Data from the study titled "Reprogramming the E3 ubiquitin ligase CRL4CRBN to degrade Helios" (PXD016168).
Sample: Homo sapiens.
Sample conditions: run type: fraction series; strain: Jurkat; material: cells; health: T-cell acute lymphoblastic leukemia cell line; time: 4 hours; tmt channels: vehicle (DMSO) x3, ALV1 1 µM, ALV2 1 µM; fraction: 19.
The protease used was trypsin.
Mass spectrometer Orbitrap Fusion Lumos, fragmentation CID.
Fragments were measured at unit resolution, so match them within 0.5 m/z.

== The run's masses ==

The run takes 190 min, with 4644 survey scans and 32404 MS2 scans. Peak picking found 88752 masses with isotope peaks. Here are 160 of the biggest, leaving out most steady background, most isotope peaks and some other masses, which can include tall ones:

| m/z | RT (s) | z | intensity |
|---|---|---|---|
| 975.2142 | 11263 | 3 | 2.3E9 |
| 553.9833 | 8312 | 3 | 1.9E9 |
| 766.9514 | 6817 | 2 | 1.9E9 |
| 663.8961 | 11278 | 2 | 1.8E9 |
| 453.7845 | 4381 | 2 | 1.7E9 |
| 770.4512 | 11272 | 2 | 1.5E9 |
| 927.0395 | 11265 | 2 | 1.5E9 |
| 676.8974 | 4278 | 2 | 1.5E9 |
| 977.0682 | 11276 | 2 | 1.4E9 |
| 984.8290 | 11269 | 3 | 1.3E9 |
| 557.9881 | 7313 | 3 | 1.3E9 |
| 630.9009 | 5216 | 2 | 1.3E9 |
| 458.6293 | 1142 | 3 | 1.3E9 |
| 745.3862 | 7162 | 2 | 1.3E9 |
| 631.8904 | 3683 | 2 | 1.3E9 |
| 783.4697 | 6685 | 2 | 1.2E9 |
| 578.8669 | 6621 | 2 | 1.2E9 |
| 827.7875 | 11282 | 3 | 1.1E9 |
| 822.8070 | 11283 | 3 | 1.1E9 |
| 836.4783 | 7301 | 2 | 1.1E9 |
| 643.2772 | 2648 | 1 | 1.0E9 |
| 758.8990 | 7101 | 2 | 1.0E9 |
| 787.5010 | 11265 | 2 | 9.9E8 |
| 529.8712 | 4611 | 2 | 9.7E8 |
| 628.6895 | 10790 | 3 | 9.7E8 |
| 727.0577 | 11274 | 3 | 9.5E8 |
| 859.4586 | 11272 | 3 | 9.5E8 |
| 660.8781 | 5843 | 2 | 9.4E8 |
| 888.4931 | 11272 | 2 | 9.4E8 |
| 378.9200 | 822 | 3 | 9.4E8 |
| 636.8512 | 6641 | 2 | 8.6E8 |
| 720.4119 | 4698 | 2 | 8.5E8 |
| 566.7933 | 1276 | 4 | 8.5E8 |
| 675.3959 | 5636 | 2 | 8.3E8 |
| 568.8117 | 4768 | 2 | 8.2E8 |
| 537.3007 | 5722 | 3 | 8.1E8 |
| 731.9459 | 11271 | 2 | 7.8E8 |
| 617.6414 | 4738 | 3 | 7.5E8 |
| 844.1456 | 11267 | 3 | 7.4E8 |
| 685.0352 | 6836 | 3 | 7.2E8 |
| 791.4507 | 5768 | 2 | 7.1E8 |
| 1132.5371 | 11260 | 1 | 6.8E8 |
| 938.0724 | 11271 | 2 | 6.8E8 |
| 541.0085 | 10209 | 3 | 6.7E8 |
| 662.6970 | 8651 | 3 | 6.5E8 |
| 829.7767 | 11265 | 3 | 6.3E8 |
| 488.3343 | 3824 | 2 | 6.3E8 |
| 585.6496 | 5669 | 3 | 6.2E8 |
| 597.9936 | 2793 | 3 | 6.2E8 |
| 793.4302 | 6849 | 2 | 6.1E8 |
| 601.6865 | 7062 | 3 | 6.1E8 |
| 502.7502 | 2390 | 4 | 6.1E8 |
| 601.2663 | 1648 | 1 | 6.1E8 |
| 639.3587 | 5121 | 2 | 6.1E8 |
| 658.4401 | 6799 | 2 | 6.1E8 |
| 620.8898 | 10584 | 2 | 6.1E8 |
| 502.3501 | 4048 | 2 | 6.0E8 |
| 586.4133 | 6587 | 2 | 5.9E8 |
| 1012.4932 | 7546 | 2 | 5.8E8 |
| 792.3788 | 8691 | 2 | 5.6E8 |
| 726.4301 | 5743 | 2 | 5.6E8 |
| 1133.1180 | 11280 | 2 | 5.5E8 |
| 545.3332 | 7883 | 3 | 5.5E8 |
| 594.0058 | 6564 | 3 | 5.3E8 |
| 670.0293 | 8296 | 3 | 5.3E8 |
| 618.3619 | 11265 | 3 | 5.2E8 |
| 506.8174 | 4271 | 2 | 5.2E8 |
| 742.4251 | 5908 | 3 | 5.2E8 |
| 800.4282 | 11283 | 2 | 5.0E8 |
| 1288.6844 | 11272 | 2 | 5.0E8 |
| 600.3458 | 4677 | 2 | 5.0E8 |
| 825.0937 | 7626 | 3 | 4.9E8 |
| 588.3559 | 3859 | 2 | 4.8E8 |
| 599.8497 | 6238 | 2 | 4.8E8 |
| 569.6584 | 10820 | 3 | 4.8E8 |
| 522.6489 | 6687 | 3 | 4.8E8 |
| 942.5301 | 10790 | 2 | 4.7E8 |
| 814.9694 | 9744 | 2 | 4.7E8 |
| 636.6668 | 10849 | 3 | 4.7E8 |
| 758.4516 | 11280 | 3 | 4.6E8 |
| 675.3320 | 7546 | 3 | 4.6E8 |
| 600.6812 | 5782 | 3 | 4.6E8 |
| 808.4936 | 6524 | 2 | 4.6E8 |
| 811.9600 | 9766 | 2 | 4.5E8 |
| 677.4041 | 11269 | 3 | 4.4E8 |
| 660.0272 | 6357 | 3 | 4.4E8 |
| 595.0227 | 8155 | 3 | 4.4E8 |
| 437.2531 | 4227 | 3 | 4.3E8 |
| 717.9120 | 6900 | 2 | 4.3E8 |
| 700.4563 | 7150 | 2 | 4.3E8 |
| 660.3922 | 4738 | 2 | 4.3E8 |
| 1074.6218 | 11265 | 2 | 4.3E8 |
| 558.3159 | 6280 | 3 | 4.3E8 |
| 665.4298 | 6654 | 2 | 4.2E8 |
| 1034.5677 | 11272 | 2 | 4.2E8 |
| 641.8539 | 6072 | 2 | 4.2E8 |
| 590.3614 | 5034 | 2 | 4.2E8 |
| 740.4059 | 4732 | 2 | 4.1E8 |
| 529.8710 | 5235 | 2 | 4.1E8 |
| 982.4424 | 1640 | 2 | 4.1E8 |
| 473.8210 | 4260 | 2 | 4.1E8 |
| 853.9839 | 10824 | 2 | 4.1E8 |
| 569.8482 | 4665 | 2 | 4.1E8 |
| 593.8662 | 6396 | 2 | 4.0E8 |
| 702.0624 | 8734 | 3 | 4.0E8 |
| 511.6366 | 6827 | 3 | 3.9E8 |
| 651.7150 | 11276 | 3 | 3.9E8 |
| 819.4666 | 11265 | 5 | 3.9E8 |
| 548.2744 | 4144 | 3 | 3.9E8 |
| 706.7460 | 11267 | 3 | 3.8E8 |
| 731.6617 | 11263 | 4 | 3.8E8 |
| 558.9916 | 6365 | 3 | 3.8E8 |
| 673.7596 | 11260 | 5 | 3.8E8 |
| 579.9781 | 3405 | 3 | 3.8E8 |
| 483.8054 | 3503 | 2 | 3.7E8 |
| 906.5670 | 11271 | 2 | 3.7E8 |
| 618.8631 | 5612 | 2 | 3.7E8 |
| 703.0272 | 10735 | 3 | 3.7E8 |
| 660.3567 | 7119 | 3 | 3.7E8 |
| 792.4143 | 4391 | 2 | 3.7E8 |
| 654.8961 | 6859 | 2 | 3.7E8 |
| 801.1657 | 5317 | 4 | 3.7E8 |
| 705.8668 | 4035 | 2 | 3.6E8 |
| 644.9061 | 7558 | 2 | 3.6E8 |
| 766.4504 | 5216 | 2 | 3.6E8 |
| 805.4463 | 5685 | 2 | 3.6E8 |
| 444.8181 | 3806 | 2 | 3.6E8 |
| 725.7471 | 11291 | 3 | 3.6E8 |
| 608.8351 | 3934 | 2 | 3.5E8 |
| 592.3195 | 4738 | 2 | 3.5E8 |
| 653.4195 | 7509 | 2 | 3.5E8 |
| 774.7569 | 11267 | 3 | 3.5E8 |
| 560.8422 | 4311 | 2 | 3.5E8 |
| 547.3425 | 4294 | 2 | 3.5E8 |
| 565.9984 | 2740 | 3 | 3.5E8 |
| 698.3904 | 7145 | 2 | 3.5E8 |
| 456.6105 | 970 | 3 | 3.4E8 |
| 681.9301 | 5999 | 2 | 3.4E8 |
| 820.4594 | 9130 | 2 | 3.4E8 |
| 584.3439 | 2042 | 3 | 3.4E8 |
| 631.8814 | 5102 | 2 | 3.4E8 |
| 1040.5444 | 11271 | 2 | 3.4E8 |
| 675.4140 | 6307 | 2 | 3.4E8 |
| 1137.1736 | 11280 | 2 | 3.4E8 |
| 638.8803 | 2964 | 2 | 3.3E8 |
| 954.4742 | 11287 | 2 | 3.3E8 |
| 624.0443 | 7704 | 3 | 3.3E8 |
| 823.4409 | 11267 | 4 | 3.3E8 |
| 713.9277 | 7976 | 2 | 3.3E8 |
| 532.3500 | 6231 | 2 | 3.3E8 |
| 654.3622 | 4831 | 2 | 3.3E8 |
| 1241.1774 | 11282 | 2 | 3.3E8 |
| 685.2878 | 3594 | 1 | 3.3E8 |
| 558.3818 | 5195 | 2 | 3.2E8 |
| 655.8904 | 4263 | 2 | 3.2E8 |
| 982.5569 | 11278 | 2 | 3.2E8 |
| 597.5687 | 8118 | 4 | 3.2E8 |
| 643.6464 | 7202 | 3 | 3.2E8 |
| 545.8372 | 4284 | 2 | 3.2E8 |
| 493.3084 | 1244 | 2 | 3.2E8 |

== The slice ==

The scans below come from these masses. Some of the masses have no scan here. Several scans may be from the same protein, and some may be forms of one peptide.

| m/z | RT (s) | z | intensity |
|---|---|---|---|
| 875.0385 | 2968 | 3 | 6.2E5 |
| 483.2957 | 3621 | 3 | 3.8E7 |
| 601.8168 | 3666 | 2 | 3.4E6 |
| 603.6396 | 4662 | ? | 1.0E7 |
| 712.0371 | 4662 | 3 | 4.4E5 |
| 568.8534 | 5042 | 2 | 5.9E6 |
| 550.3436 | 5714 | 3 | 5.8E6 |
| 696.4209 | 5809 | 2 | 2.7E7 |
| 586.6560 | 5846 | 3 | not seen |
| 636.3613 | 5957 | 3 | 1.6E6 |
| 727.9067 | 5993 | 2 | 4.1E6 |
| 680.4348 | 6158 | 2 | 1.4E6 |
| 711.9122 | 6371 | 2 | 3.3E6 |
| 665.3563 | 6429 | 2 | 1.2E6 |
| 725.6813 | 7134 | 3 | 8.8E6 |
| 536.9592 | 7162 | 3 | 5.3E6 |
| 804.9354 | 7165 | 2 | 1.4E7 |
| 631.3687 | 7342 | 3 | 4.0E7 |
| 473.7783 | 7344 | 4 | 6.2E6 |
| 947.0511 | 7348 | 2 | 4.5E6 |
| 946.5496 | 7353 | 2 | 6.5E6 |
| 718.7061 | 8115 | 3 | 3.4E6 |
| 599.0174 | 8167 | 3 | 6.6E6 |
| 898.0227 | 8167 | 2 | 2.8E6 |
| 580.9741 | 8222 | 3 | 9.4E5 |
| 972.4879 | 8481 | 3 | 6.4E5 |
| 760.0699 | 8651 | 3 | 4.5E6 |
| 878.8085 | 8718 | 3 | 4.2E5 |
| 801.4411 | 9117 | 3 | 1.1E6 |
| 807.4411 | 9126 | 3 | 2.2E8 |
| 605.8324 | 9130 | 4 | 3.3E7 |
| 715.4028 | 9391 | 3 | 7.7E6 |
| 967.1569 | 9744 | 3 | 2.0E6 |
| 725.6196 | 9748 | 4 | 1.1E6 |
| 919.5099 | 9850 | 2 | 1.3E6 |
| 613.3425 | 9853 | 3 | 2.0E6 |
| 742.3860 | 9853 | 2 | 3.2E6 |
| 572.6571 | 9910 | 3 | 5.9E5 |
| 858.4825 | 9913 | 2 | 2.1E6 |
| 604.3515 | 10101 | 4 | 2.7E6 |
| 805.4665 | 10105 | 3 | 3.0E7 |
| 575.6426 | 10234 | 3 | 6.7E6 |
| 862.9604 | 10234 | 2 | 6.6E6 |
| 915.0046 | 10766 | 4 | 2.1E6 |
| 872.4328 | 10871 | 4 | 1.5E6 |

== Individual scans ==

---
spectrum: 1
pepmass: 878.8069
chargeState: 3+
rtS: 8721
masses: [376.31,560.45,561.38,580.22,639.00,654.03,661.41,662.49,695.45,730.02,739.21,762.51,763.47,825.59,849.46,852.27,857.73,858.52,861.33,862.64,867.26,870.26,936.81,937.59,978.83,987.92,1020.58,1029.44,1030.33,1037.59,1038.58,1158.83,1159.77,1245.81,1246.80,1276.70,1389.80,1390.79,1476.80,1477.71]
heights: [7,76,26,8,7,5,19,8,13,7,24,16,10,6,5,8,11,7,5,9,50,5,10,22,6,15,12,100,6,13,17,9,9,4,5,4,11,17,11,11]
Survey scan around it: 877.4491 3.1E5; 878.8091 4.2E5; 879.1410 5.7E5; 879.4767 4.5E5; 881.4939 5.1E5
Peak labels:
mz,ion
376.31,y1
560.45,y3
661.41,y4
762.51,y5
1158.83,y9
580.22,y9(2+)
1245.81,y10
849.46,b6
1037.59,b8
1276.70,b11
639.00,b11(2+)
1389.80,b12
695.45,b12(2+)
1476.80,b13
739.21,b13(2+)
987.92,b18(2+)
1020.58,b8-17
730.02,b13-18(2+)
978.83,b18-18(2+)
1029.44,b19-18(2+)
561.38,y3 isotope
662.49,y4 isotope
763.47,y5 isotope
1477.71,b13 isotope
Sequence: (+229.16)-DSMNATSTPAALSPSVLTTPSK(+229.16), 90%
Source protein: Protein HIRA (HIRA, P54198)

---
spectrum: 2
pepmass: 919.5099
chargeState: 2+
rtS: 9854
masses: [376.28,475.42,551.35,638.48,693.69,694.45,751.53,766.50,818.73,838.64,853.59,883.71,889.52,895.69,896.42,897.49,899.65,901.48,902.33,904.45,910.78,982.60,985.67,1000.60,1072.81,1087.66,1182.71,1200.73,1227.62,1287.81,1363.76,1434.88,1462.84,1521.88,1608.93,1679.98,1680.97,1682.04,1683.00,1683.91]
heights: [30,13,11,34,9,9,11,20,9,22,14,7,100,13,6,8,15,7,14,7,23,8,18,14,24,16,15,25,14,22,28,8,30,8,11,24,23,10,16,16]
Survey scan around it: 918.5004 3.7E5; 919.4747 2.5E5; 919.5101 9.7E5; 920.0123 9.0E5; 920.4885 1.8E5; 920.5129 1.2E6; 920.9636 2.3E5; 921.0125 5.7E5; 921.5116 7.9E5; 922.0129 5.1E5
Peak labels:
mz,ion
475.42,y2
638.48,y3
751.53,y4
838.64,y5
985.67,y6
1072.81,y7
1287.81,y9
1434.88,y10
1521.88,y11
551.35,b3
766.50,b5
853.59,b6
1000.60,b7
1087.66,b8
1363.76,b10
1462.84,b11
982.60,b7-18
1182.71,b9-18
376.28,y1 or a2
1200.73,b9 or y8
910.78,p-18(2+)
Sequence: (+229.16)-SSFSQSFSLYVK(+229.16), 99%
Source protein: Isoform ATE1-2 of Arginyl-tRNA--protein transferase 1 (ATE1, O95260-2)

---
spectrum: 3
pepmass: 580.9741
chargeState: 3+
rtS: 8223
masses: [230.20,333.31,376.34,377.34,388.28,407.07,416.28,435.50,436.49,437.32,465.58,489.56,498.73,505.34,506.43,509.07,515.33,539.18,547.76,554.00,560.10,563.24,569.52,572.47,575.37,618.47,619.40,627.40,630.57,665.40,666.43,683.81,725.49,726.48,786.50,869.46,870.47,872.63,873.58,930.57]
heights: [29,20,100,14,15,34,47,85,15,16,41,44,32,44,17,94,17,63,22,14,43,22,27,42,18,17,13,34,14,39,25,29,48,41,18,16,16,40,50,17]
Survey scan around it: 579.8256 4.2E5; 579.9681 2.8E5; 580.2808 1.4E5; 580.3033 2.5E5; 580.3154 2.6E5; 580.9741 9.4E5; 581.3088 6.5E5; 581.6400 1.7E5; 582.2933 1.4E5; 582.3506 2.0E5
Peak labels:
mz,ion
376.34,y1
505.34,y2
665.40,y3
333.31,y3(2+)
869.46,y5
435.50,y5(2+)
509.07,y6(2+)
515.33,b3
725.49,b5
872.63,b6
465.58,b7(2+)
539.18,b8(2+)
683.81,b10(2+)
575.37,p-18(3+)
377.34,y1 isotope
506.43,y2 isotope
Sequence: (+229.16)-GLDPLFGM(+15.99)C(+57.02)EK(+229.16), 99%
Source protein: Integrator complex subunit 4 (INTS4, Q96HW7)

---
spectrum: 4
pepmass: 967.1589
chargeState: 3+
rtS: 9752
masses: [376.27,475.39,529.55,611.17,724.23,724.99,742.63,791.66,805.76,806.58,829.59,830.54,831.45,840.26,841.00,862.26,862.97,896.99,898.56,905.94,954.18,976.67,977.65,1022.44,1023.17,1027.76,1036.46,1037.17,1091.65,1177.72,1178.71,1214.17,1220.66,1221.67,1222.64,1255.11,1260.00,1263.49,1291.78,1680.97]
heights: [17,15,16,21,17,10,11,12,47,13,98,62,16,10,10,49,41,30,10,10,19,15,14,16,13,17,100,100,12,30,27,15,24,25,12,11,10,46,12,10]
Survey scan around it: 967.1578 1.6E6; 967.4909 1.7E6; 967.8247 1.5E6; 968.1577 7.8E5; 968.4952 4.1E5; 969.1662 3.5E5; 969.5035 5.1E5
Peak labels:
mz,ion
376.27,y1
475.39,y2
829.59,y5
976.67,y6
1177.72,y8
529.55,b7(2+)
1220.66,b8
611.17,b8(2+)
724.23,b10(2+)
805.76,b11(2+)
862.26,b12(2+)
1036.46,b15(2+)
830.54,y5 isotope
1178.71,y8 isotope
Sequence: (+229.16)-MAQISHC(+57.02)YPEYLSNFPQEVK(+229.16), 99%
Source protein: Protein SDA1 homolog (SDAD1, Q9NVU7)

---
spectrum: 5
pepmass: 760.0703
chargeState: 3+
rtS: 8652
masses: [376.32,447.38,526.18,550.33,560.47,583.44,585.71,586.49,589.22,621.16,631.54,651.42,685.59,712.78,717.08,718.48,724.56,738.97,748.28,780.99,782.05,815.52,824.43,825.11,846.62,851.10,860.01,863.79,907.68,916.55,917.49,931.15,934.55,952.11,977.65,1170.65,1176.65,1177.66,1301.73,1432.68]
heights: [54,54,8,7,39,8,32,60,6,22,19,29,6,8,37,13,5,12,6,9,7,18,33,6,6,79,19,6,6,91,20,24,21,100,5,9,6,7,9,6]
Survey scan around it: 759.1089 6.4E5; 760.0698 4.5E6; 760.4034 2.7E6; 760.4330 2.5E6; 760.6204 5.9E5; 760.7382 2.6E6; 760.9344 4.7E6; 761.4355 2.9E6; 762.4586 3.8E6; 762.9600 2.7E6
Peak labels:
mz,ion
376.32,y1
447.38,y2
560.47,y3
631.54,y4
718.48,y5
846.62,y6
977.65,y7
550.33,b9(2+)
1170.65,b10
585.71,b10(2+)
1301.73,b11
651.42,b11(2+)
1432.68,b12
717.08,b12(2+)
824.43,b14(2+)
860.01,b15(2+)
916.55,b16(2+)
952.11,b17(2+)
724.56,y12-18(2+)
815.52,b14-18(2+)
851.10,b15-18(2+)
907.68,b16-18(2+)
780.99,b13(2+) or y13-18(2+)
Sequence: (+229.16)-NPDGSLSQAAMMQSALAK(+229.16), 90%
Source protein: ATP-dependent RNA helicase DHX8 (DHX8, Q14562)

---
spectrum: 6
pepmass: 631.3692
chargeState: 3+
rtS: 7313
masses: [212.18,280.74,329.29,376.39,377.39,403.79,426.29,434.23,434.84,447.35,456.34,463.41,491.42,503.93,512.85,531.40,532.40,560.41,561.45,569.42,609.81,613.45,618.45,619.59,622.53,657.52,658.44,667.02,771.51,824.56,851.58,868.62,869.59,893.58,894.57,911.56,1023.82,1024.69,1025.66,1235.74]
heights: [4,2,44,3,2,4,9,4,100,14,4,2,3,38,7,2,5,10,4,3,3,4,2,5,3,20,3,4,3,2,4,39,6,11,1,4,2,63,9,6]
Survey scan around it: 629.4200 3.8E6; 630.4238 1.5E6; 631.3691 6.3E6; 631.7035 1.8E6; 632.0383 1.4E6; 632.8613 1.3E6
Peak labels:
mz,ion
376.39,y1
463.41,y2
560.41,y3
280.74,y3(2+)
657.52,y4
329.29,y4(2+)
771.51,y5
868.62,y6
434.84,y6(2+)
491.42,y7(2+)
569.42,b3
824.56,b6
911.56,b7
456.34,b7(2+)
1024.69,b8
512.85,b8(2+)
1235.74,b10
618.45,b10(2+)
667.02,b11(2+)
851.58,y6-17
893.58,b7-18
447.35,b7-18(2+)
503.93,b8-18(2+)
658.44,y4 isotope
869.59,y6 isotope
894.57,b7-18 isotope
1025.66,b8 isotope
Sequence: (+229.16)-LPEPSASLPNPPSK(+229.16), 99%
Source protein: Ribonuclease H2 subunit B (RNASEH2B, Q5TBB1)

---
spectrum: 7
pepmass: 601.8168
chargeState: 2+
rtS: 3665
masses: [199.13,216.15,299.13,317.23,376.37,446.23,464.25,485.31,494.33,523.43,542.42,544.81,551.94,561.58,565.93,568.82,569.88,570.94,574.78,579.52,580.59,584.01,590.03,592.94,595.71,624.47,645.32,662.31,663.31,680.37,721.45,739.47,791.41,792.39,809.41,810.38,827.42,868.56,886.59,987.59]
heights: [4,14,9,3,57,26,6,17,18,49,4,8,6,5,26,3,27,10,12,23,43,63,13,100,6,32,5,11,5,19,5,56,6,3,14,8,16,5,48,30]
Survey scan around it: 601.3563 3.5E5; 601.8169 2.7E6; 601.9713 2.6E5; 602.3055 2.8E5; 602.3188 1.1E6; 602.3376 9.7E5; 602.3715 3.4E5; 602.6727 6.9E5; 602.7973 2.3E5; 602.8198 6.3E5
Peak labels:
mz,ion
376.37,y1
523.43,y2
624.47,y3
739.47,y4
886.59,y5
987.59,y6
494.33,y6(2+)
544.81,y7(2+)
216.15,b2
317.23,b3
464.25,b4
579.52,b5
680.37,b6
827.42,b7
721.45,y4-18
868.56,y5-18
485.31,y6-18(2+)
199.13,b2-17
299.13,b3-18
446.23,b4-18
662.31,b6-18
809.41,b7-18
592.94,p-18(2+)
Sequence: NTTFDTFK(+229.16), 99%
Source protein: ATP-dependent RNA helicase DHX8 (DHX8, Q14562)

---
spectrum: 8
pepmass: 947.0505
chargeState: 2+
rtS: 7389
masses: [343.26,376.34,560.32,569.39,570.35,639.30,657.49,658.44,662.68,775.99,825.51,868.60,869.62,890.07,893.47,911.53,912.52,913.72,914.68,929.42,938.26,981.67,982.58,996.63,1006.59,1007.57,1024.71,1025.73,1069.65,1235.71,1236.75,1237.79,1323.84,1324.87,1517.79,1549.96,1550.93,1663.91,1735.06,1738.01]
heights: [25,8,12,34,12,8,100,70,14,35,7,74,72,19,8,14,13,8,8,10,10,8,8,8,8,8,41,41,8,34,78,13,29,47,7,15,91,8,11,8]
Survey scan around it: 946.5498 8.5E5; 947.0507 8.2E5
Peak labels:
mz,ion
376.34,y1
560.32,y3
657.49,y4
868.60,y6
981.67,y7
1323.84,y11
662.68,y11(2+)
1549.96,y13
343.26,b1
569.39,b3
911.53,b7
1024.71,b8
1235.71,b10
893.47,b7-18
1006.59,b8-18
996.63,a8
570.35,b3 isotope
Sequence: (+229.16)-LPEPSASLPNPPSK(+229.16) isolated at M+1, 65% or (+229.16)-LPEPSASLPN(+0.98)PPSK(+229.16), 35%
A deamidated peptide is hard to tell from a heavier isotope of the unmodified one.
Source protein: Ribonuclease H2 subunit B (RNASEH2B, Q5TBB1)

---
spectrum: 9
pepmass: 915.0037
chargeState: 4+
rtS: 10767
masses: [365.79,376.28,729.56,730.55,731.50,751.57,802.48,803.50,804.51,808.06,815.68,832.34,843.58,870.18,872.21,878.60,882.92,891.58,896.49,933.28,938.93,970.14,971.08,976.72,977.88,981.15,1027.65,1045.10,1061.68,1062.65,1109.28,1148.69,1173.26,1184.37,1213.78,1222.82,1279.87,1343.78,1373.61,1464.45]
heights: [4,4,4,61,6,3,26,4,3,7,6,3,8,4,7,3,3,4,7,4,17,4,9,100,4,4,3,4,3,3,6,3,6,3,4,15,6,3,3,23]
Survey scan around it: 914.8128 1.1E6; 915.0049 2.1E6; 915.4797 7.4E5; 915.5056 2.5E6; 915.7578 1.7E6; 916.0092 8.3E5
Peak labels:
mz,ion
376.28,y1
730.55,y4
365.79,y4(2+)
843.58,y5
1213.78,y8
808.06,b14(2+)
981.15,b18(2+)
1045.10,b19(2+)
1109.28,b20(2+)
1173.26,b21(2+)
1222.82,b22(2+)
1279.87,b23(2+)
1343.78,b24(2+)
1464.45,b26(2+)
976.72,b26(3+)
938.93,b7 or y24-18(3+)
731.50,y4 isotope
Sequence: (+229.16)-LLQIAGISPHGNALGASMQQQVNQQIPQEK(+229.16), 99%
Source protein: ATP-dependent clpX-like chaperone, mitochondrial (CLPX, O76031)

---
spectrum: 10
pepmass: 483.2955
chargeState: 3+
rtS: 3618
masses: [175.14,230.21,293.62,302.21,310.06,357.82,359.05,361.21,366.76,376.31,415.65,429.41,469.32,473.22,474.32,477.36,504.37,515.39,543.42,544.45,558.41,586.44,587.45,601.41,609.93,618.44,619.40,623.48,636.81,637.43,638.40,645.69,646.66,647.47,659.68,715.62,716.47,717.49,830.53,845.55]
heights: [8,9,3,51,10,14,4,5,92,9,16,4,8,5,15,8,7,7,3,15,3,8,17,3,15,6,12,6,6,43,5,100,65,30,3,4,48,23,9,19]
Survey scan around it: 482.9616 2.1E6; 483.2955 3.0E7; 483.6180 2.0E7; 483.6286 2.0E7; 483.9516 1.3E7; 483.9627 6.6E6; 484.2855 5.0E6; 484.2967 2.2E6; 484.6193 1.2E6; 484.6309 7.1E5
Peak labels:
mz,ion
175.14,y1
361.21,y3
474.32,y4
587.45,y5
716.47,y6
415.65,y7(2+)
619.40,b3
366.76,b4(2+)
544.45,b7(2+)
637.43,b9(2+)
601.41,b3-18
477.36,p-18(3+)
717.49,y6 isotope
Sequence: (+229.16)-EFLLELLVSR, 90%
Source protein: RNA helicase aquarius (AQR, O60306)

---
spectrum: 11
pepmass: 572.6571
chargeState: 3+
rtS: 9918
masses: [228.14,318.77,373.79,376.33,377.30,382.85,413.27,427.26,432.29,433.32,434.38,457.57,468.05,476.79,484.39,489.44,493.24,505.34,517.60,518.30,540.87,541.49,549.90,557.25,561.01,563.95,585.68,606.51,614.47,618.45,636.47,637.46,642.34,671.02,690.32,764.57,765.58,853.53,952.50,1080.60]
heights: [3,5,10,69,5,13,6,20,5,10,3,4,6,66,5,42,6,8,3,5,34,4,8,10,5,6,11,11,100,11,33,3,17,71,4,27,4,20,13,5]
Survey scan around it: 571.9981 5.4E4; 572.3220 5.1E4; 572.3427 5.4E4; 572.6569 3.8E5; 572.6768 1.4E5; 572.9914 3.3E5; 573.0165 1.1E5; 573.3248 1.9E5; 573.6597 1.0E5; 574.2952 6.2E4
Peak labels:
mz,ion
376.33,y1
489.44,y2
636.47,y3
318.77,y3(2+)
764.57,y4
382.85,y4(2+)
432.29,y5(2+)
690.32,b4
853.53,b5
427.26,b5(2+)
952.50,b6
476.79,b6(2+)
1080.60,b7
540.87,b7(2+)
614.47,b8(2+)
671.02,b9(2+)
618.45,y3-18
377.30,y1 isotope
637.46,y3 isotope
765.58,y4 isotope
Sequence: (+229.16)-SMQNYVQFLK(+229.16), 99%
Source protein: Outer dense fiber protein 2 (ODF2, Q5BJF6)

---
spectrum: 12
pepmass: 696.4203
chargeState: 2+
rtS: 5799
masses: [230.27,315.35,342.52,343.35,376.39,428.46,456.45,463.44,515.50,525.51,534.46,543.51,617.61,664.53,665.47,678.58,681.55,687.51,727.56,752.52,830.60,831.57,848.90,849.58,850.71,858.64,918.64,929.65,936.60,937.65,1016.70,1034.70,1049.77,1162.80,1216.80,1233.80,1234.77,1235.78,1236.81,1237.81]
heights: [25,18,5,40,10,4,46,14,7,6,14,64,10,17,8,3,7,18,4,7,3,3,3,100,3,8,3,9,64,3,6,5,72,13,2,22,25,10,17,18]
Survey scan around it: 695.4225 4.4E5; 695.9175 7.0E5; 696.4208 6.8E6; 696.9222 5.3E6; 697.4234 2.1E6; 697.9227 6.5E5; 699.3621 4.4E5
Peak labels:
mz,ion
376.39,y1
463.44,y2
534.46,y3
752.52,y5
849.58,y6
936.60,y7
1049.77,y8
343.35,b1
456.45,b2
543.51,b3
727.56,b5
858.64,b6
929.65,b7
1016.70,b8
831.57,y6-18
918.64,y7-18
525.51,b3-18
315.35,a1
428.46,a2
515.50,a3
830.60,a6
687.51,p-18(2+)
850.71,y6 isotope
937.65,y7 isotope
Sequence: (+229.16)-ILSPSMASK(+229.16), 99%
Source protein: Transforming acidic coiled-coil-containing protein 3 (TACC3, Q9Y6A5)

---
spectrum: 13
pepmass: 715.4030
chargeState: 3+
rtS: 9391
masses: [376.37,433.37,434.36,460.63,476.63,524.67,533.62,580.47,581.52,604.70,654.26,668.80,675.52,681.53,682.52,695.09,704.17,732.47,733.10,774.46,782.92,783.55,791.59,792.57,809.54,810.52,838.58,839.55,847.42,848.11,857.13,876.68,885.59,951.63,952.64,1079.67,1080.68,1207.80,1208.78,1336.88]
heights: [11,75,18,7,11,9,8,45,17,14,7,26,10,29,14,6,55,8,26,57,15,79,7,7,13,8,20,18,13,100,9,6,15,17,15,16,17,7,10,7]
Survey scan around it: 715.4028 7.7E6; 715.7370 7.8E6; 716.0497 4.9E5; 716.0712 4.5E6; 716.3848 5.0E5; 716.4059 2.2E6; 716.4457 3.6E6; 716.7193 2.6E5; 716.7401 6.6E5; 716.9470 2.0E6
Peak labels:
mz,ion
376.37,y1
433.37,y2
580.47,y3
681.53,y4
809.54,y5
533.62,y7(2+)
654.26,y9(2+)
675.52,b4
838.58,b5
951.63,b6
1079.67,b7
1207.80,b8
604.70,b8(2+)
668.80,b9(2+)
732.47,b10(2+)
791.59,y5-18
782.92,b11(2+) or y11-18(2+)
434.36,y2 isotope
581.52,y3 isotope
682.52,y4 isotope
810.52,y5 isotope
Sequence: (+229.16)-QGFLYLQQQQTFGK(+229.16), 99%
Source protein: Docking protein 2 (DOK2, O60496)

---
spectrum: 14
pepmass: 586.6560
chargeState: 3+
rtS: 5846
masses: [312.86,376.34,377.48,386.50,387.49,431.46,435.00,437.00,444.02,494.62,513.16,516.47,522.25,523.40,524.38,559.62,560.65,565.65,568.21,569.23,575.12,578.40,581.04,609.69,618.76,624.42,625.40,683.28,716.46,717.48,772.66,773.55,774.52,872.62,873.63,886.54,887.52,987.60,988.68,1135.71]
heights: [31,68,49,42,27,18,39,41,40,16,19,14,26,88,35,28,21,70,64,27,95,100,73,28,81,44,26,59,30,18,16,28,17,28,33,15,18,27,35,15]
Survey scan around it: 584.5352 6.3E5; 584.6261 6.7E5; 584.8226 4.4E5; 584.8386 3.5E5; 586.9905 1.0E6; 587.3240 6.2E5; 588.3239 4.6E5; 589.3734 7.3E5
Peak labels:
mz,ion
376.34,y1
523.40,y2
624.42,y3
312.86,y3(2+)
886.54,y5
444.02,y5(2+)
522.25,y7(2+)
578.40,y8(2+)
716.46,b5
773.55,b6
872.62,b7
437.00,b7(2+)
987.60,b8
494.62,b8(2+)
568.21,b9(2+)
618.76,b10(2+)
581.04,p-18(3+)
524.38,y2 isotope
717.48,b5 isotope
774.52,b6 isotope
Sequence: (+229.16)-QGSTIGVDFTM(+15.99)K(+229.16), 99%
Source protein: Ras-related protein Rab-43 (RAB43, Q86YS6)

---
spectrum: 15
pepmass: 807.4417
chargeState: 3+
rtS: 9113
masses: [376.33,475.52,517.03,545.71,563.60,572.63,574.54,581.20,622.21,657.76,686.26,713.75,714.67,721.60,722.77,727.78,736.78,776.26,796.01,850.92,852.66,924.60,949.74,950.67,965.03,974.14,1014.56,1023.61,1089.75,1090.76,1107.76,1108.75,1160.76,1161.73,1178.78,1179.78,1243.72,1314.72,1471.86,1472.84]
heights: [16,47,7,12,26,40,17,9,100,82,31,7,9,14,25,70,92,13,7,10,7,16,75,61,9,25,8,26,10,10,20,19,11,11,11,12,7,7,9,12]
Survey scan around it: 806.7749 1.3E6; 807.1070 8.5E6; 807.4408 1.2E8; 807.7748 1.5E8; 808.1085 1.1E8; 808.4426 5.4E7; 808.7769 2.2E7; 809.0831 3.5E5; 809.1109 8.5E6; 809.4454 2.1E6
Peak labels:
mz,ion
376.33,y1
475.52,y2
574.54,y3
721.60,y4
852.66,y5
1107.76,y8
1178.78,y9
572.63,b8(2+)
622.21,b9(2+)
657.76,b10(2+)
686.26,b11(2+)
1471.86,b12
736.78,b12(2+)
517.03,y7-18(2+)
1089.75,y8-18
1090.76,y8-17
1160.76,y9-18
1161.73,y9-17
776.26,b13-18(2+)
949.74,y6 or y15(2+)
Sequence: (+229.16)-GHVFEESQVAGTPMFVVK(+229.16), 99%
Source protein: Elongation factor 2 (EEF2, P13639)

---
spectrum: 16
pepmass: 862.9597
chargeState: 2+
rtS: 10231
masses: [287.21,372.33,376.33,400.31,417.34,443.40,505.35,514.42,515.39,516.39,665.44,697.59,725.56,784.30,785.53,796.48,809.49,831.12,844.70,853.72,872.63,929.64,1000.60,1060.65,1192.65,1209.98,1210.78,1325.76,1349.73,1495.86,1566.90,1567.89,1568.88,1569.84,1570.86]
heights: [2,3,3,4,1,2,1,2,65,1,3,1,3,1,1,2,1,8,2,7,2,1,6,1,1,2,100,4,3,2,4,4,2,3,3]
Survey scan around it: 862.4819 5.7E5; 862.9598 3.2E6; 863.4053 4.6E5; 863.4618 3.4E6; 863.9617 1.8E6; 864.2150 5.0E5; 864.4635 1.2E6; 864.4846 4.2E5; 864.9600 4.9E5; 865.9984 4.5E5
Against scan 3, the neutral mass is about 16.00 Da lighter. Shared peaks include that scan's b3, b5, b6, y1 and y3.
Peak labels:
mz,ion
376.33,y1
665.44,y3
796.48,y4
1000.60,y6
1210.78,y8
1325.76,y9
287.21,b1
400.31,b2
515.39,b3
725.56,b5
872.63,b6
929.64,b7
1060.65,b8
1349.73,b10
372.33,a2
516.39,b3 isotope
Sequence: (+229.16)-GLDPLFGMC(+57.02)EK(+229.16), 99%
Source protein: Integrator complex subunit 4 (INTS4, Q96HW7)

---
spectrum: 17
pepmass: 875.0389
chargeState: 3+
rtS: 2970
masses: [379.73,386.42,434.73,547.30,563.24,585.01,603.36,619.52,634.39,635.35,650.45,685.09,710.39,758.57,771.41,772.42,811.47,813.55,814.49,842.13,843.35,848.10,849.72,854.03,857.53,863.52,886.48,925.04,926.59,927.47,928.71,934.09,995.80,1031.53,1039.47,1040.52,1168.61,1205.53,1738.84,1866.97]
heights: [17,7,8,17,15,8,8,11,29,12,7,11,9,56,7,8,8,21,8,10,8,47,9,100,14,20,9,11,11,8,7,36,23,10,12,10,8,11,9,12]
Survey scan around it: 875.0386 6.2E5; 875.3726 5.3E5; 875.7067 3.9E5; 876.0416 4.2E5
Peak labels:
mz,ion
547.30,y7
634.39,y8
771.41,y9
386.42,y9(2+)
886.48,y10
1205.53,y13
603.36,y13(2+)
685.09,y14(2+)
849.72,y17(2+)
563.24,b3
650.45,b4
813.55,b5
926.59,b6
1168.61,b8
585.01,b8(2+)
995.80,b15(2+)
635.35,y8 isotope
814.49,b5 isotope
927.47,b6 isotope
Sequence: (+229.16)-SMDSYLNQSYGM(+15.99)DN(+0.98)HSGGGGGSR, 95%
Source protein: DBIRD complex subunit ZNF326 (ZNF326, Q5BKZ1)

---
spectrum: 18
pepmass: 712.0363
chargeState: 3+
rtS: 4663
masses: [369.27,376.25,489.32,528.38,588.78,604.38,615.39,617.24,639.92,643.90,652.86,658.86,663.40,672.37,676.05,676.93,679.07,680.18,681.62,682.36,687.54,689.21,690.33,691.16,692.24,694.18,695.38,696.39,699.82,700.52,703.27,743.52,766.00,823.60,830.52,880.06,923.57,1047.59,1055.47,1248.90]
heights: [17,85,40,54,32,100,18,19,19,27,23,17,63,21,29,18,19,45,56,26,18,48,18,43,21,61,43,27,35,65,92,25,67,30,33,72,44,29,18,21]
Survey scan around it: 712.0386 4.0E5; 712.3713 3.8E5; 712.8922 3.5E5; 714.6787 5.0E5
Peak labels:
mz,ion
376.25,y3
489.32,y4
604.38,y5
830.52,y7
528.38,b3
615.39,b4
743.52,b5
588.78,b10(2+)
652.86,b11(2+)
766.00,b13(2+)
823.60,b14(2+)
880.06,b15(2+)
923.57,b16(2+)
658.86,y12-18(2+)
687.54,y13-18(2+)
643.90,b11-18(2+)
700.52,b12-18(2+)
Sequence: (+229.16)-QAVSQGSSDSQILDLSNR, 90%
Source protein: Poly [ADP-ribose] polymerase 1 (PARP1, P09874)

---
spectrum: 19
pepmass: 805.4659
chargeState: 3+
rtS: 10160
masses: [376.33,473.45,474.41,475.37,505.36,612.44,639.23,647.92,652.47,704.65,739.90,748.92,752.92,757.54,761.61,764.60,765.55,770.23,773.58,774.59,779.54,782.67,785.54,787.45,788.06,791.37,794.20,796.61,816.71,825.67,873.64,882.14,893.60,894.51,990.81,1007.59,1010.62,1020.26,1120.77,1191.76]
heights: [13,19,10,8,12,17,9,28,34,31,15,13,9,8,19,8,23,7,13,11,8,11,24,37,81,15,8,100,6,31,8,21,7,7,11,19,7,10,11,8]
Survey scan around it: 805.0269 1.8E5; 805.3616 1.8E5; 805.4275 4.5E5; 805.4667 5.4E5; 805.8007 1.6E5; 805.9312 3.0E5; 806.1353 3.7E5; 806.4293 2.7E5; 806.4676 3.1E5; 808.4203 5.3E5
Peak labels:
mz,ion
376.33,y1
505.36,y2
652.47,y3
765.55,y4
893.60,y5
1007.59,y6
1120.77,y7
1191.76,y8
757.54,b5
612.44,b9(2+)
647.92,b10(2+)
704.65,b11(2+)
761.61,b12(2+)
825.67,b13(2+)
882.14,b14(2+)
1020.26,b16(2+)
816.71,b13-18(2+)
Sequence: (+229.16)-TLIVTHSNQALNQLFEK(+229.16), 99%
Source protein: RNA helicase aquarius (AQR, O60306)

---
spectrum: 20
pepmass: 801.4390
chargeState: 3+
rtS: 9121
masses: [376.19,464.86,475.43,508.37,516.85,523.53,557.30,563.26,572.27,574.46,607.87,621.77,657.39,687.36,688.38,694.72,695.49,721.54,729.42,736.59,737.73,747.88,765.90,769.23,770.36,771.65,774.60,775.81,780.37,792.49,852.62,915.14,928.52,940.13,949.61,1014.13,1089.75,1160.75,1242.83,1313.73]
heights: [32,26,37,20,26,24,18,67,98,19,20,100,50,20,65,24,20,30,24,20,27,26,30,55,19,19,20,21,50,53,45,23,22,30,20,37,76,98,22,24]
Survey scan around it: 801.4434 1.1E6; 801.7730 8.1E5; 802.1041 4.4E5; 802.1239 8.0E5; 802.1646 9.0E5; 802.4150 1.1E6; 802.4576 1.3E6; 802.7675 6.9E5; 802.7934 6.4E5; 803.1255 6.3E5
Compared with scan 15, this peptide measures about 18.01 Da lighter. Shared peaks include that scan's b8(2+), b9(2+), b10(2+), y1, y2, y3, y4 and y5. Shifted by that mass: scan 15's y8 to 1089.75, y9 to 1160.75.
Peak labels:
mz,ion
376.19,y1
475.43,y2
574.46,y3
721.54,y4
852.62,y5
949.61,y6
516.85,y7(2+)
1089.75,y8
1160.75,y9
694.72,y11(2+)
523.53,b3
928.52,b6
464.86,b6(2+)
508.37,b7(2+)
572.27,b8(2+)
621.77,b9(2+)
1313.73,b10
657.39,b10(2+)
775.81,b13(2+)
915.14,b15(2+)
1014.13,b17(2+)
1242.83,y10-17 or b9
Sequence: (+229.16)-GHVFEESQVAGT(-18.01)PMFVVK(+229.16), 90%
Source protein: Elongation factor 2 (EEF2, P13639)

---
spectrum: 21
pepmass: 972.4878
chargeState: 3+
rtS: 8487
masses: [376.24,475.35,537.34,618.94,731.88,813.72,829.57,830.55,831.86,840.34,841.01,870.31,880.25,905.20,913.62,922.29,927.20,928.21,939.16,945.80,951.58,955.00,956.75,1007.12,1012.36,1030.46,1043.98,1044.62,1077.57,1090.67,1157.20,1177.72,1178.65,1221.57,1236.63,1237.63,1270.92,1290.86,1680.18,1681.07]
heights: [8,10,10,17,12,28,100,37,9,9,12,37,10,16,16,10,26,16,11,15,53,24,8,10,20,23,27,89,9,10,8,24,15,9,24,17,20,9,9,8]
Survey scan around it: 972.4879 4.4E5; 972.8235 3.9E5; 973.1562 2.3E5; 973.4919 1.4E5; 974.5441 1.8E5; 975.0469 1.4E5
Against scan 4, this peptide measures about 15.99 Da heavier. Recurring here: that scan's y1, y2, y5 and y8. Shifted by that mass, divided by the ion's charge: that scan's b7(2+) to 537.34, b8 to 1236.63, b8(2+) to 618.94, b10(2+) to 731.88, b11(2+) to 813.72.
Peak labels:
mz,ion
376.24,y1
475.35,y2
829.57,y5
1090.67,y7
1177.72,y8
1290.86,y9
1680.18,y12
840.34,y12(2+)
922.29,y13(2+)
537.34,b7(2+)
1236.63,b8
618.94,b8(2+)
731.88,b10(2+)
813.72,b11(2+)
870.31,b12(2+)
1043.98,b15(2+)
1270.92,b19(2+)
913.62,b6 or b13(2+)
830.55,y5 isotope
1178.65,y8 isotope
1237.63,b8 isotope
1681.07,y12 isotope
Sequence: (+229.16)-M(+15.99)AQISHC(+57.02)YPEYLSNFPQEVK(+229.16), 99%
Source protein: Protein SDA1 homolog (SDAD1, Q9NVU7)

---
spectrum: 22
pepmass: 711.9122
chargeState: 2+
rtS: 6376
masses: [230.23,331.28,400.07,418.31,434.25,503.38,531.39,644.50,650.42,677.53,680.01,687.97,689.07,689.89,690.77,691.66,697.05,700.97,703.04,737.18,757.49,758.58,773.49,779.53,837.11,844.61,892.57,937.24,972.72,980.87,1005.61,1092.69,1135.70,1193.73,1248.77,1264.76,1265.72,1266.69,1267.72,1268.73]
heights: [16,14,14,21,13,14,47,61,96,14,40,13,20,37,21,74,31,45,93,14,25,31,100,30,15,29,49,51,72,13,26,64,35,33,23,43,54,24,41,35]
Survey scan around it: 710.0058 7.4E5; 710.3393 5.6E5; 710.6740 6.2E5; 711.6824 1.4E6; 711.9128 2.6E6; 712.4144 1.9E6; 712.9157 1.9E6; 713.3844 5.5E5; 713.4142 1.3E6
Peak labels:
mz,ion
650.42,y5
779.53,y6
892.57,y7
1005.61,y8
1092.69,y9
331.28,b1
418.31,b2
531.39,b3
644.50,b4
773.49,b5
844.61,b6
972.72,b7
1135.70,b8
1248.77,b9
434.25,y3-17
503.38,a3
703.04,p-18(2+)
Sequence: (+229.16)-TSIIEAQYLR, 99%
Source protein: Protein RRP5 homolog (PDCD11, Q14690)

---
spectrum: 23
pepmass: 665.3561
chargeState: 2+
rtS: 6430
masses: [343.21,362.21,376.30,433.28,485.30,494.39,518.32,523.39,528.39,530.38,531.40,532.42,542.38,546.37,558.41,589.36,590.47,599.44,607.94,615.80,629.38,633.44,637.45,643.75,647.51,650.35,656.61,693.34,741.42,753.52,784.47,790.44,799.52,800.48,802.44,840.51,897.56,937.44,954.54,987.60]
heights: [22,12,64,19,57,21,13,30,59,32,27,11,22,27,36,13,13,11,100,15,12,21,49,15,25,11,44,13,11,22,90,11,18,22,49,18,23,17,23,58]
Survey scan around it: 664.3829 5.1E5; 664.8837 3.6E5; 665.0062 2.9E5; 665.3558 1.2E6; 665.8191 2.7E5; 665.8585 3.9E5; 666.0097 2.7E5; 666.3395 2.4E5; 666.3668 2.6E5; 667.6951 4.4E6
Peak labels:
mz,ion
376.30,y1
523.39,y2
637.45,y3
784.47,y4
897.56,y5
542.38,y7(2+)
615.80,y8(2+)
362.21,b3
433.28,b4
546.37,b5
693.34,b6
954.54,b8
790.44,b7-17
937.44,b8-17
518.32,a5
656.61,p-18(2+)
Sequence: VFDAIM(+15.99)NFK(+229.16), 99%
Source protein: Elongation factor 2 (EEF2, P13639)

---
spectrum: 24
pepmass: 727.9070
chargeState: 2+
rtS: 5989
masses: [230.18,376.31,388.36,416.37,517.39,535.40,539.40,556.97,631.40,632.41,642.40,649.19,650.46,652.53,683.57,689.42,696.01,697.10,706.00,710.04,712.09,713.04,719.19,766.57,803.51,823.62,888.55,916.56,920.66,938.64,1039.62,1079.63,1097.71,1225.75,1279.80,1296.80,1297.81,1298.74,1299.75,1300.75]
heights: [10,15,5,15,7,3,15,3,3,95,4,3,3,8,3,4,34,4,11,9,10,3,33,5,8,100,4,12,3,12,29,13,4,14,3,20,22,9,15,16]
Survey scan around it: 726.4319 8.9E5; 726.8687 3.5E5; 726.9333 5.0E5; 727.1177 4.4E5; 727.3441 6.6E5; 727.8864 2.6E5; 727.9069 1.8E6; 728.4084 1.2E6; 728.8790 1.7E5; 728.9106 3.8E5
Peak labels:
mz,ion
376.31,y1
539.40,y2
652.53,y3
766.57,y4
823.62,y5
938.64,y6
1039.62,y7
416.37,b1
517.39,b2
632.41,b3
689.42,b4
803.51,b5
916.56,b6
1079.63,b7
920.66,y6-18
388.36,a1
888.55,a6
719.19,p-18(2+)
Sequence: (+229.16)-WTDGNLYK(+229.16), 99%
Source protein: Lysine-specific demethylase 4B (KDM4B, O94953)

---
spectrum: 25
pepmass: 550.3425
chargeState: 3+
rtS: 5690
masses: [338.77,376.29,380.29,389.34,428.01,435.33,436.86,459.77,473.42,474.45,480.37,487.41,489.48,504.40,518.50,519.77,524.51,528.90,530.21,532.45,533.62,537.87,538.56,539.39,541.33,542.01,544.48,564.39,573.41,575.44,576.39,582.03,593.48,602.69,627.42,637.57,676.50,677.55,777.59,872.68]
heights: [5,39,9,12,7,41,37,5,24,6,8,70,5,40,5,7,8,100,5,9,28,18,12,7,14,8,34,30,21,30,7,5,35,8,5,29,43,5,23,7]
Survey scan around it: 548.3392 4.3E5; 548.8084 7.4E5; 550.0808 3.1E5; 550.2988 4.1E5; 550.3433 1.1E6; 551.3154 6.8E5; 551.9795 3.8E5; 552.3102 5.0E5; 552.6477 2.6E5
Peak labels:
mz,ion
376.29,y1
504.40,y2
575.44,y3
676.50,y4
338.77,y4(2+)
872.68,y6
436.86,y6(2+)
528.90,y8(2+)
593.48,b3
777.59,b5
389.34,b5(2+)
487.41,b7(2+)
537.87,b8(2+)
573.41,b9(2+)
637.57,b10(2+)
428.01,y6-18(2+)
564.39,b9-18(2+)
480.37,b2 or y7(2+)
544.48,p-18(3+)
576.39,y3 isotope
677.55,y4 isotope
Sequence: (+229.16)-IHLPSPVTAQK(+229.16), 99%
Source protein: Elongation factor 2 (EEF2, P13639)

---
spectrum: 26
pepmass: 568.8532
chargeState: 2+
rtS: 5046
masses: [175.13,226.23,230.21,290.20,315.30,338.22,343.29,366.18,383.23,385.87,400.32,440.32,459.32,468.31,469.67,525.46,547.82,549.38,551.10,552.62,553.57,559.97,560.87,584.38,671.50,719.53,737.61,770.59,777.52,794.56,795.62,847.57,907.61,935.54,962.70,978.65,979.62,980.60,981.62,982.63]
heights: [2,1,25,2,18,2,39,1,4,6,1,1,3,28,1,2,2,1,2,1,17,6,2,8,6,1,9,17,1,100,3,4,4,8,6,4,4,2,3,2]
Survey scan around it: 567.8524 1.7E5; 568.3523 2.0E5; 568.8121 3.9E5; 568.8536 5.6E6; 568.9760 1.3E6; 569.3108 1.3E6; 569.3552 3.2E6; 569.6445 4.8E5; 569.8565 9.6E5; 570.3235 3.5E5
Peak labels:
mz,ion
175.13,y1
400.32,y3
584.38,y5
794.56,y7
343.29,b1
553.57,b3
737.61,b5
962.70,b7
383.23,y3-17
719.53,b5-18
315.30,a1
525.46,a3
559.97,p-18(2+)
795.62,y7 isotope
Sequence: (+229.16)-LPIPSPQR, 99%
Source protein: Protein HIRA (HIRA, P54198)

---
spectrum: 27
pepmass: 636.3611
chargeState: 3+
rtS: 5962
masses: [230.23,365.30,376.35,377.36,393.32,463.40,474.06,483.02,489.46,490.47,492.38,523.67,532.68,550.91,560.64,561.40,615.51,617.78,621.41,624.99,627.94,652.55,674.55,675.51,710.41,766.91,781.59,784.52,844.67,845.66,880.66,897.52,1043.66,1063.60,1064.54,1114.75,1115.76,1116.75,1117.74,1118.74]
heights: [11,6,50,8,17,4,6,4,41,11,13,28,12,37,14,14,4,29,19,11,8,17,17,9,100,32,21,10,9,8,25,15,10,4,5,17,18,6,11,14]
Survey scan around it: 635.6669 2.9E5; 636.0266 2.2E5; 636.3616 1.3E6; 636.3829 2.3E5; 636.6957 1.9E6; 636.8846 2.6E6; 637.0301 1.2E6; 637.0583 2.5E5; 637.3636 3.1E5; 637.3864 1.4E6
Peak labels:
mz,ion
376.35,y1
489.46,y2
674.55,y4
844.67,y6
483.02,b7(2+)
1063.60,b8
532.68,b8(2+)
617.78,b10(2+)
463.40,y7-18(2+)
474.06,b7-18(2+)
560.64,y3 or b9(2+)
377.36,y1 isotope
490.47,y2 isotope
675.51,y4 isotope
Sequence: (+229.16)-NSGEVM(+15.99)TVGINAIK(+229.16), 99%
Source protein: Protein SDA1 homolog (SDAD1, Q9NVU7)

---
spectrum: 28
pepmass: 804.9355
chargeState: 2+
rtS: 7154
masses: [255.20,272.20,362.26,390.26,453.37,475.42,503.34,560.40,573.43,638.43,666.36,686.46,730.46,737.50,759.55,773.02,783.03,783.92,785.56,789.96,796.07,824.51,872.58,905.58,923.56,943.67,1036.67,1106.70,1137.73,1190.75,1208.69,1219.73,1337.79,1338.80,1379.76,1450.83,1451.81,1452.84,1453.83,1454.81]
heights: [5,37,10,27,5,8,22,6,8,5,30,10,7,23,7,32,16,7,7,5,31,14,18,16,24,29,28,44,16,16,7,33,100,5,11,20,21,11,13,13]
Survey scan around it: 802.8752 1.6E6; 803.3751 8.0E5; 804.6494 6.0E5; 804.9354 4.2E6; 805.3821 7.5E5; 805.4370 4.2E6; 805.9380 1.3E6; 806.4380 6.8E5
Peak labels:
mz,ion
272.20,y2
573.43,y5
686.46,y6
785.56,y7
872.58,y8
943.67,y9
1106.70,y10
1219.73,y11
390.26,b1
503.34,b2
666.36,b3
737.50,b4
824.51,b5
923.56,b6
1036.67,b7
1137.73,b8
1208.69,b9
1337.79,b10
255.20,y2-17
905.58,b6-18
1190.75,b9-18
362.26,a1
475.42,a2
638.43,a3
796.07,p-18(2+)
1338.80,b10 isotope
Sequence: (+229.16)-C(+57.02)LYASVLTAQ(+0.98)PR, 99%
Source protein: Elongation factor 2 (EEF2, P13639)

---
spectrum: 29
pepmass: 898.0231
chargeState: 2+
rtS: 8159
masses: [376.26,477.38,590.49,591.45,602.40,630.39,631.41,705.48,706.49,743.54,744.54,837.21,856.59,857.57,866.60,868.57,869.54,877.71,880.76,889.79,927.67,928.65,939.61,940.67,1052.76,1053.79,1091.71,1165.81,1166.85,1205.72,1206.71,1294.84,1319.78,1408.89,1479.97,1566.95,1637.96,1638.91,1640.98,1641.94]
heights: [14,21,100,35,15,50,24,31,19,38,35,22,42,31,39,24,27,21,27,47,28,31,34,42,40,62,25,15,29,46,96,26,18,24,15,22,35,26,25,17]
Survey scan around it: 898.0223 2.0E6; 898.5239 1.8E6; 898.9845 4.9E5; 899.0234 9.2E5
Peak labels:
mz,ion
376.26,y1
477.38,y2
590.49,y3
705.48,y4
868.57,y5
939.61,y6
1052.76,y7
1165.81,y8
630.39,b5
743.54,b6
856.59,b7
927.67,b8
1205.72,b10
602.40,a5
591.45,y3 isotope
631.41,b5 isotope
Sequence: (+229.16)-SANGAILAYDITK(+229.16), 99%
Source protein: Ras-related protein Rab-43 (RAB43, Q86YS6)

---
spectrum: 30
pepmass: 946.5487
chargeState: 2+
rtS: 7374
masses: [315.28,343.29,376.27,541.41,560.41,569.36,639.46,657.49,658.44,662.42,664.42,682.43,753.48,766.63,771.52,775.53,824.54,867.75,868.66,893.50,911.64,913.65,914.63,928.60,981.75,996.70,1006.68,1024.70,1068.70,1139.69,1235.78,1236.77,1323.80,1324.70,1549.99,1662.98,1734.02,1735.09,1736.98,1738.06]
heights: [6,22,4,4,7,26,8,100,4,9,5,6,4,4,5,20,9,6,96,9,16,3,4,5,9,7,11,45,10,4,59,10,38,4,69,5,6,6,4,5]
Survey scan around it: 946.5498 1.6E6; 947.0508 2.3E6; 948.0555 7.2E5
Same neutral mass as scan 6, in a different charge state. Shared peaks include that scan's b7, b8, b10, y1, y3, y4, y5 and y6.
Peak labels:
mz,ion
376.27,y1
560.41,y3
657.49,y4
771.52,y5
868.66,y6
981.75,y7
1068.70,y8
1139.69,y9
1323.80,y11
662.42,y11(2+)
1549.99,y13
775.53,y13(2+)
343.29,b1
569.36,b3
824.54,b6
911.64,b7
1024.70,b8
1235.78,b10
639.46,y4-18
766.63,y13-18(2+)
893.50,b7-18
1006.68,b8-18
315.28,a1
541.41,a3
996.70,a8
658.44,y4 isotope
1236.77,b10 isotope
1324.70,y11 isotope
Sequence: (+229.16)-LPEPSASLPNPPSK(+229.16), 99%
Source protein: Ribonuclease H2 subunit B (RNASEH2B, Q5TBB1)

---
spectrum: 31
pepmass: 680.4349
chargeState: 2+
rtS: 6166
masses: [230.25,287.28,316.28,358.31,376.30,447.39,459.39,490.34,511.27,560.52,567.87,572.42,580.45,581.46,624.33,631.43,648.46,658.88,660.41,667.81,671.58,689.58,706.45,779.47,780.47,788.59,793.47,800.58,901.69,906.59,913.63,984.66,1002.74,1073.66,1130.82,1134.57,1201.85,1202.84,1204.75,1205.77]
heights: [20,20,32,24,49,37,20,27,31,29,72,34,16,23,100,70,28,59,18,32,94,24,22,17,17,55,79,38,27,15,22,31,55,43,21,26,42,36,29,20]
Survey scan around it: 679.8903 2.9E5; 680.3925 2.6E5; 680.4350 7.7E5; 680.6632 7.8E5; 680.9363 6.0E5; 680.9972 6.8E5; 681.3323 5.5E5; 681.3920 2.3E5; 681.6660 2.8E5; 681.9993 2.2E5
Peak labels:
mz,ion
376.30,y1
447.39,y2
560.52,y3
689.58,y4
788.59,y5
901.69,y6
1002.74,y7
358.31,b1
459.39,b2
572.42,b3
800.58,b5
913.63,b6
984.66,b7
Sequence: (+229.16)-QTIVELAK(+229.16), 99%
Source protein: Histone acetyltransferase KAT2B (KAT2B, Q92831)

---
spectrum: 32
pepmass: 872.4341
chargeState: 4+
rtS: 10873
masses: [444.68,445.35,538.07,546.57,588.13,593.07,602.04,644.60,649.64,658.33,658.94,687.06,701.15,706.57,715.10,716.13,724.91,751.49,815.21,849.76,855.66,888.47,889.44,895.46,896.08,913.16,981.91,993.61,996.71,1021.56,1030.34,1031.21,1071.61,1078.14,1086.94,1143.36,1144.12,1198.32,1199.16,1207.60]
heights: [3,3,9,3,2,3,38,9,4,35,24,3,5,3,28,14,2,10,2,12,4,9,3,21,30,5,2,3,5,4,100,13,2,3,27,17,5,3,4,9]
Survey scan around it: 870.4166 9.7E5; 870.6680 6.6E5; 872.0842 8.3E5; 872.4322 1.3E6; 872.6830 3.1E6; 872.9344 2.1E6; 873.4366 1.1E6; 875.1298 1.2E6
Peak labels:
mz,ion
895.46,y16(2+)
1030.34,y19(2+)
1086.94,y20(2+)
724.91,y20(3+)
1143.36,y21(2+)
1207.60,y22(2+)
751.49,b4
888.47,b5
444.68,b5(2+)
538.07,b6(2+)
602.04,b7(2+)
658.33,b8(2+)
715.10,b9(2+)
849.76,b12(2+)
Sequence: (+229.16)-C(+57.02)VFDHWQILPGDPFDNSSRPSQVVAETR, 90%
Source protein: Elongation factor 2 (EEF2, P13639)

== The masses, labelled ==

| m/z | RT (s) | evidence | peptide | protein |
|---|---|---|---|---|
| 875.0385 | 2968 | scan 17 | (+229.16)-SMDSYLNQSYGM(+15.99)DN(+0.98)HSGGGGGSR | ZNF326 |
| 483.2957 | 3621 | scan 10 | (+229.16)-EFLLELLVSR | AQR |
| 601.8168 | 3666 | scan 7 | NTTFDTFK(+229.16) | DHX8 |
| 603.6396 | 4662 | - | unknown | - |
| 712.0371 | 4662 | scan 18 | (+229.16)-QAVSQGSSDSQILDLSNR | PARP1 |
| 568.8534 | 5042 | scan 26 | (+229.16)-LPIPSPQR | HIRA |
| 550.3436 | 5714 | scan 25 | (+229.16)-IHLPSPVTAQK(+229.16) | EEF2 |
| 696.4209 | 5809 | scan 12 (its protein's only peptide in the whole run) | (+229.16)-ILSPSMASK(+229.16) | TACC3 (rests on one peptide) |
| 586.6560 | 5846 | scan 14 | (+229.16)-QGSTIGVDFTM(+15.99)K(+229.16) | RAB43 |
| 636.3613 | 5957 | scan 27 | (+229.16)-NSGEVM(+15.99)TVGINAIK(+229.16) | SDAD1 |
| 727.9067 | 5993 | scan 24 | (+229.16)-WTDGNLYK(+229.16) | KDM4B |
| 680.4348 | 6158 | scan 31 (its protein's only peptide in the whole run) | (+229.16)-QTIVELAK(+229.16) | KAT2B (rests on one peptide) |
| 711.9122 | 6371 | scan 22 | (+229.16)-TSIIEAQYLR | PDCD11 |
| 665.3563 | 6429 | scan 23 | VFDAIM(+15.99)NFK(+229.16) | EEF2 |
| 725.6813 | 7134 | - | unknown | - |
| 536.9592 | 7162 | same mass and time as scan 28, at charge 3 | (+229.16)-C(+57.02)LYASVLTAQ(+0.98)PR | EEF2 |
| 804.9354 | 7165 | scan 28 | (+229.16)-C(+57.02)LYASVLTAQ(+0.98)PR | EEF2 |
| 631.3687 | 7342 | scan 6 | (+229.16)-LPEPSASLPNPPSK(+229.16) | RNASEH2B |
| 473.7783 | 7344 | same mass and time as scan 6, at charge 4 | (+229.16)-LPEPSASLPNPPSK(+229.16) | RNASEH2B |
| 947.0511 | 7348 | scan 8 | (+229.16)-LPEPSASLPNPPSK(+229.16) isolated at M+1 (uncertain) | RNASEH2B |
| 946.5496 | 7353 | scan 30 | (+229.16)-LPEPSASLPNPPSK(+229.16) | RNASEH2B |
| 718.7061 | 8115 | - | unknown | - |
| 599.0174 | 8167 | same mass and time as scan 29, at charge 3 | (+229.16)-SANGAILAYDITK(+229.16) | RAB43 |
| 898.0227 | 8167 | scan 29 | (+229.16)-SANGAILAYDITK(+229.16) | RAB43 |
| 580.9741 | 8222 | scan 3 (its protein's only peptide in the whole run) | (+229.16)-GLDPLFGM(+15.99)C(+57.02)EK(+229.16) | INTS4 (rests on one peptide) |
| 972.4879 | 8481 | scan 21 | (+229.16)-M(+15.99)AQISHC(+57.02)YPEYLSNFPQEVK(+229.16) | SDAD1 |
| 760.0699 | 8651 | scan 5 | (+229.16)-NPDGSLSQAAMMQSALAK(+229.16) | DHX8 |
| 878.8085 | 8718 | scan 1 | (+229.16)-DSMNATSTPAALSPSVLTTPSK(+229.16) | HIRA |
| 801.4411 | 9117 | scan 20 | (+229.16)-GHVFEESQVAGT(-18.01)PMFVVK(+229.16) | EEF2 |
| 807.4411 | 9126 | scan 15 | (+229.16)-GHVFEESQVAGTPMFVVK(+229.16) | EEF2 |
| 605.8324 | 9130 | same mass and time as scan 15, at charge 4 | (+229.16)-GHVFEESQVAGTPMFVVK(+229.16) | EEF2 |
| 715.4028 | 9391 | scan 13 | (+229.16)-QGFLYLQQQQTFGK(+229.16) | DOK2 |
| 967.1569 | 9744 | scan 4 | (+229.16)-MAQISHC(+57.02)YPEYLSNFPQEVK(+229.16) | SDAD1 |
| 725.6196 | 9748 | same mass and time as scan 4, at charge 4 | (+229.16)-MAQISHC(+57.02)YPEYLSNFPQEVK(+229.16) | SDAD1 |
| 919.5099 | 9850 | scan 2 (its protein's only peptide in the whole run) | (+229.16)-SSFSQSFSLYVK(+229.16) | ATE1 (rests on one peptide) |
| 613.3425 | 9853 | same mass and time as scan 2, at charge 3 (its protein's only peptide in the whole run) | (+229.16)-SSFSQSFSLYVK(+229.16) | ATE1 (rests on one peptide) |
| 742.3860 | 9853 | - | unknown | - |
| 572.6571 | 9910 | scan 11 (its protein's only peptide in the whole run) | (+229.16)-SMQNYVQFLK(+229.16) | ODF2 (rests on one peptide) |
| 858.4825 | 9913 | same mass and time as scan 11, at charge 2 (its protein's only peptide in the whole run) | (+229.16)-SMQNYVQFLK(+229.16) | ODF2 (rests on one peptide) |
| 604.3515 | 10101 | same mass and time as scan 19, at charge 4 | (+229.16)-TLIVTHSNQALNQLFEK(+229.16) | AQR |
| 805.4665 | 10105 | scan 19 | (+229.16)-TLIVTHSNQALNQLFEK(+229.16) | AQR |
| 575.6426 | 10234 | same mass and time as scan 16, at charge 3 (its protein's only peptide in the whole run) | (+229.16)-GLDPLFGMC(+57.02)EK(+229.16) | INTS4 (rests on one peptide) |
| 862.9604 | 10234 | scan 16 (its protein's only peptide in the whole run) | (+229.16)-GLDPLFGMC(+57.02)EK(+229.16) | INTS4 (rests on one peptide) |
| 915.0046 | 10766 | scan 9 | (+229.16)-LLQIAGISPHGNALGASMQQQVNQQIPQEK(+229.16) | CLPX |
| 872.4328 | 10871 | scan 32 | (+229.16)-C(+57.02)VFDHWQILPGDPFDNSSRPSQVVAETR | EEF2 |

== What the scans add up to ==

- Scans 1 and 26: 2 peptides of Protein HIRA (HIRA, P54198). These scans cover residues 537-558 and 683-690 of its 1017 residues.
- Scans 4, 21 and 27: 2 peptides of Protein SDA1 homolog (SDAD1, Q9NVU7). These scans cover residues 63-82 and 386-399 of its 687 residues.
- Scans 5 and 7: 2 peptides of ATP-dependent RNA helicase DHX8 (DHX8, Q14562). These scans cover residues 60-67 and 467-484 of its 1220 residues.
- Scans 10 and 19: 2 peptides of RNA helicase aquarius (AQR, O60306). These scans cover residues 401-410 and 849-865 of its 1485 residues.
- Scans 14 and 29: 2 peptides of Ras-related protein Rab-43 (RAB43, Q86YS6). These scans cover residues 47-58 and 90-102 of its 212 residues.
- Scans 15, 20, 23, 25, 28 and 32: 5 peptides of Elongation factor 2 (EEF2, P13639). These scans cover residues 300-308, 356-366, 728-739, 768-785 and 812-839 of its 858 residues.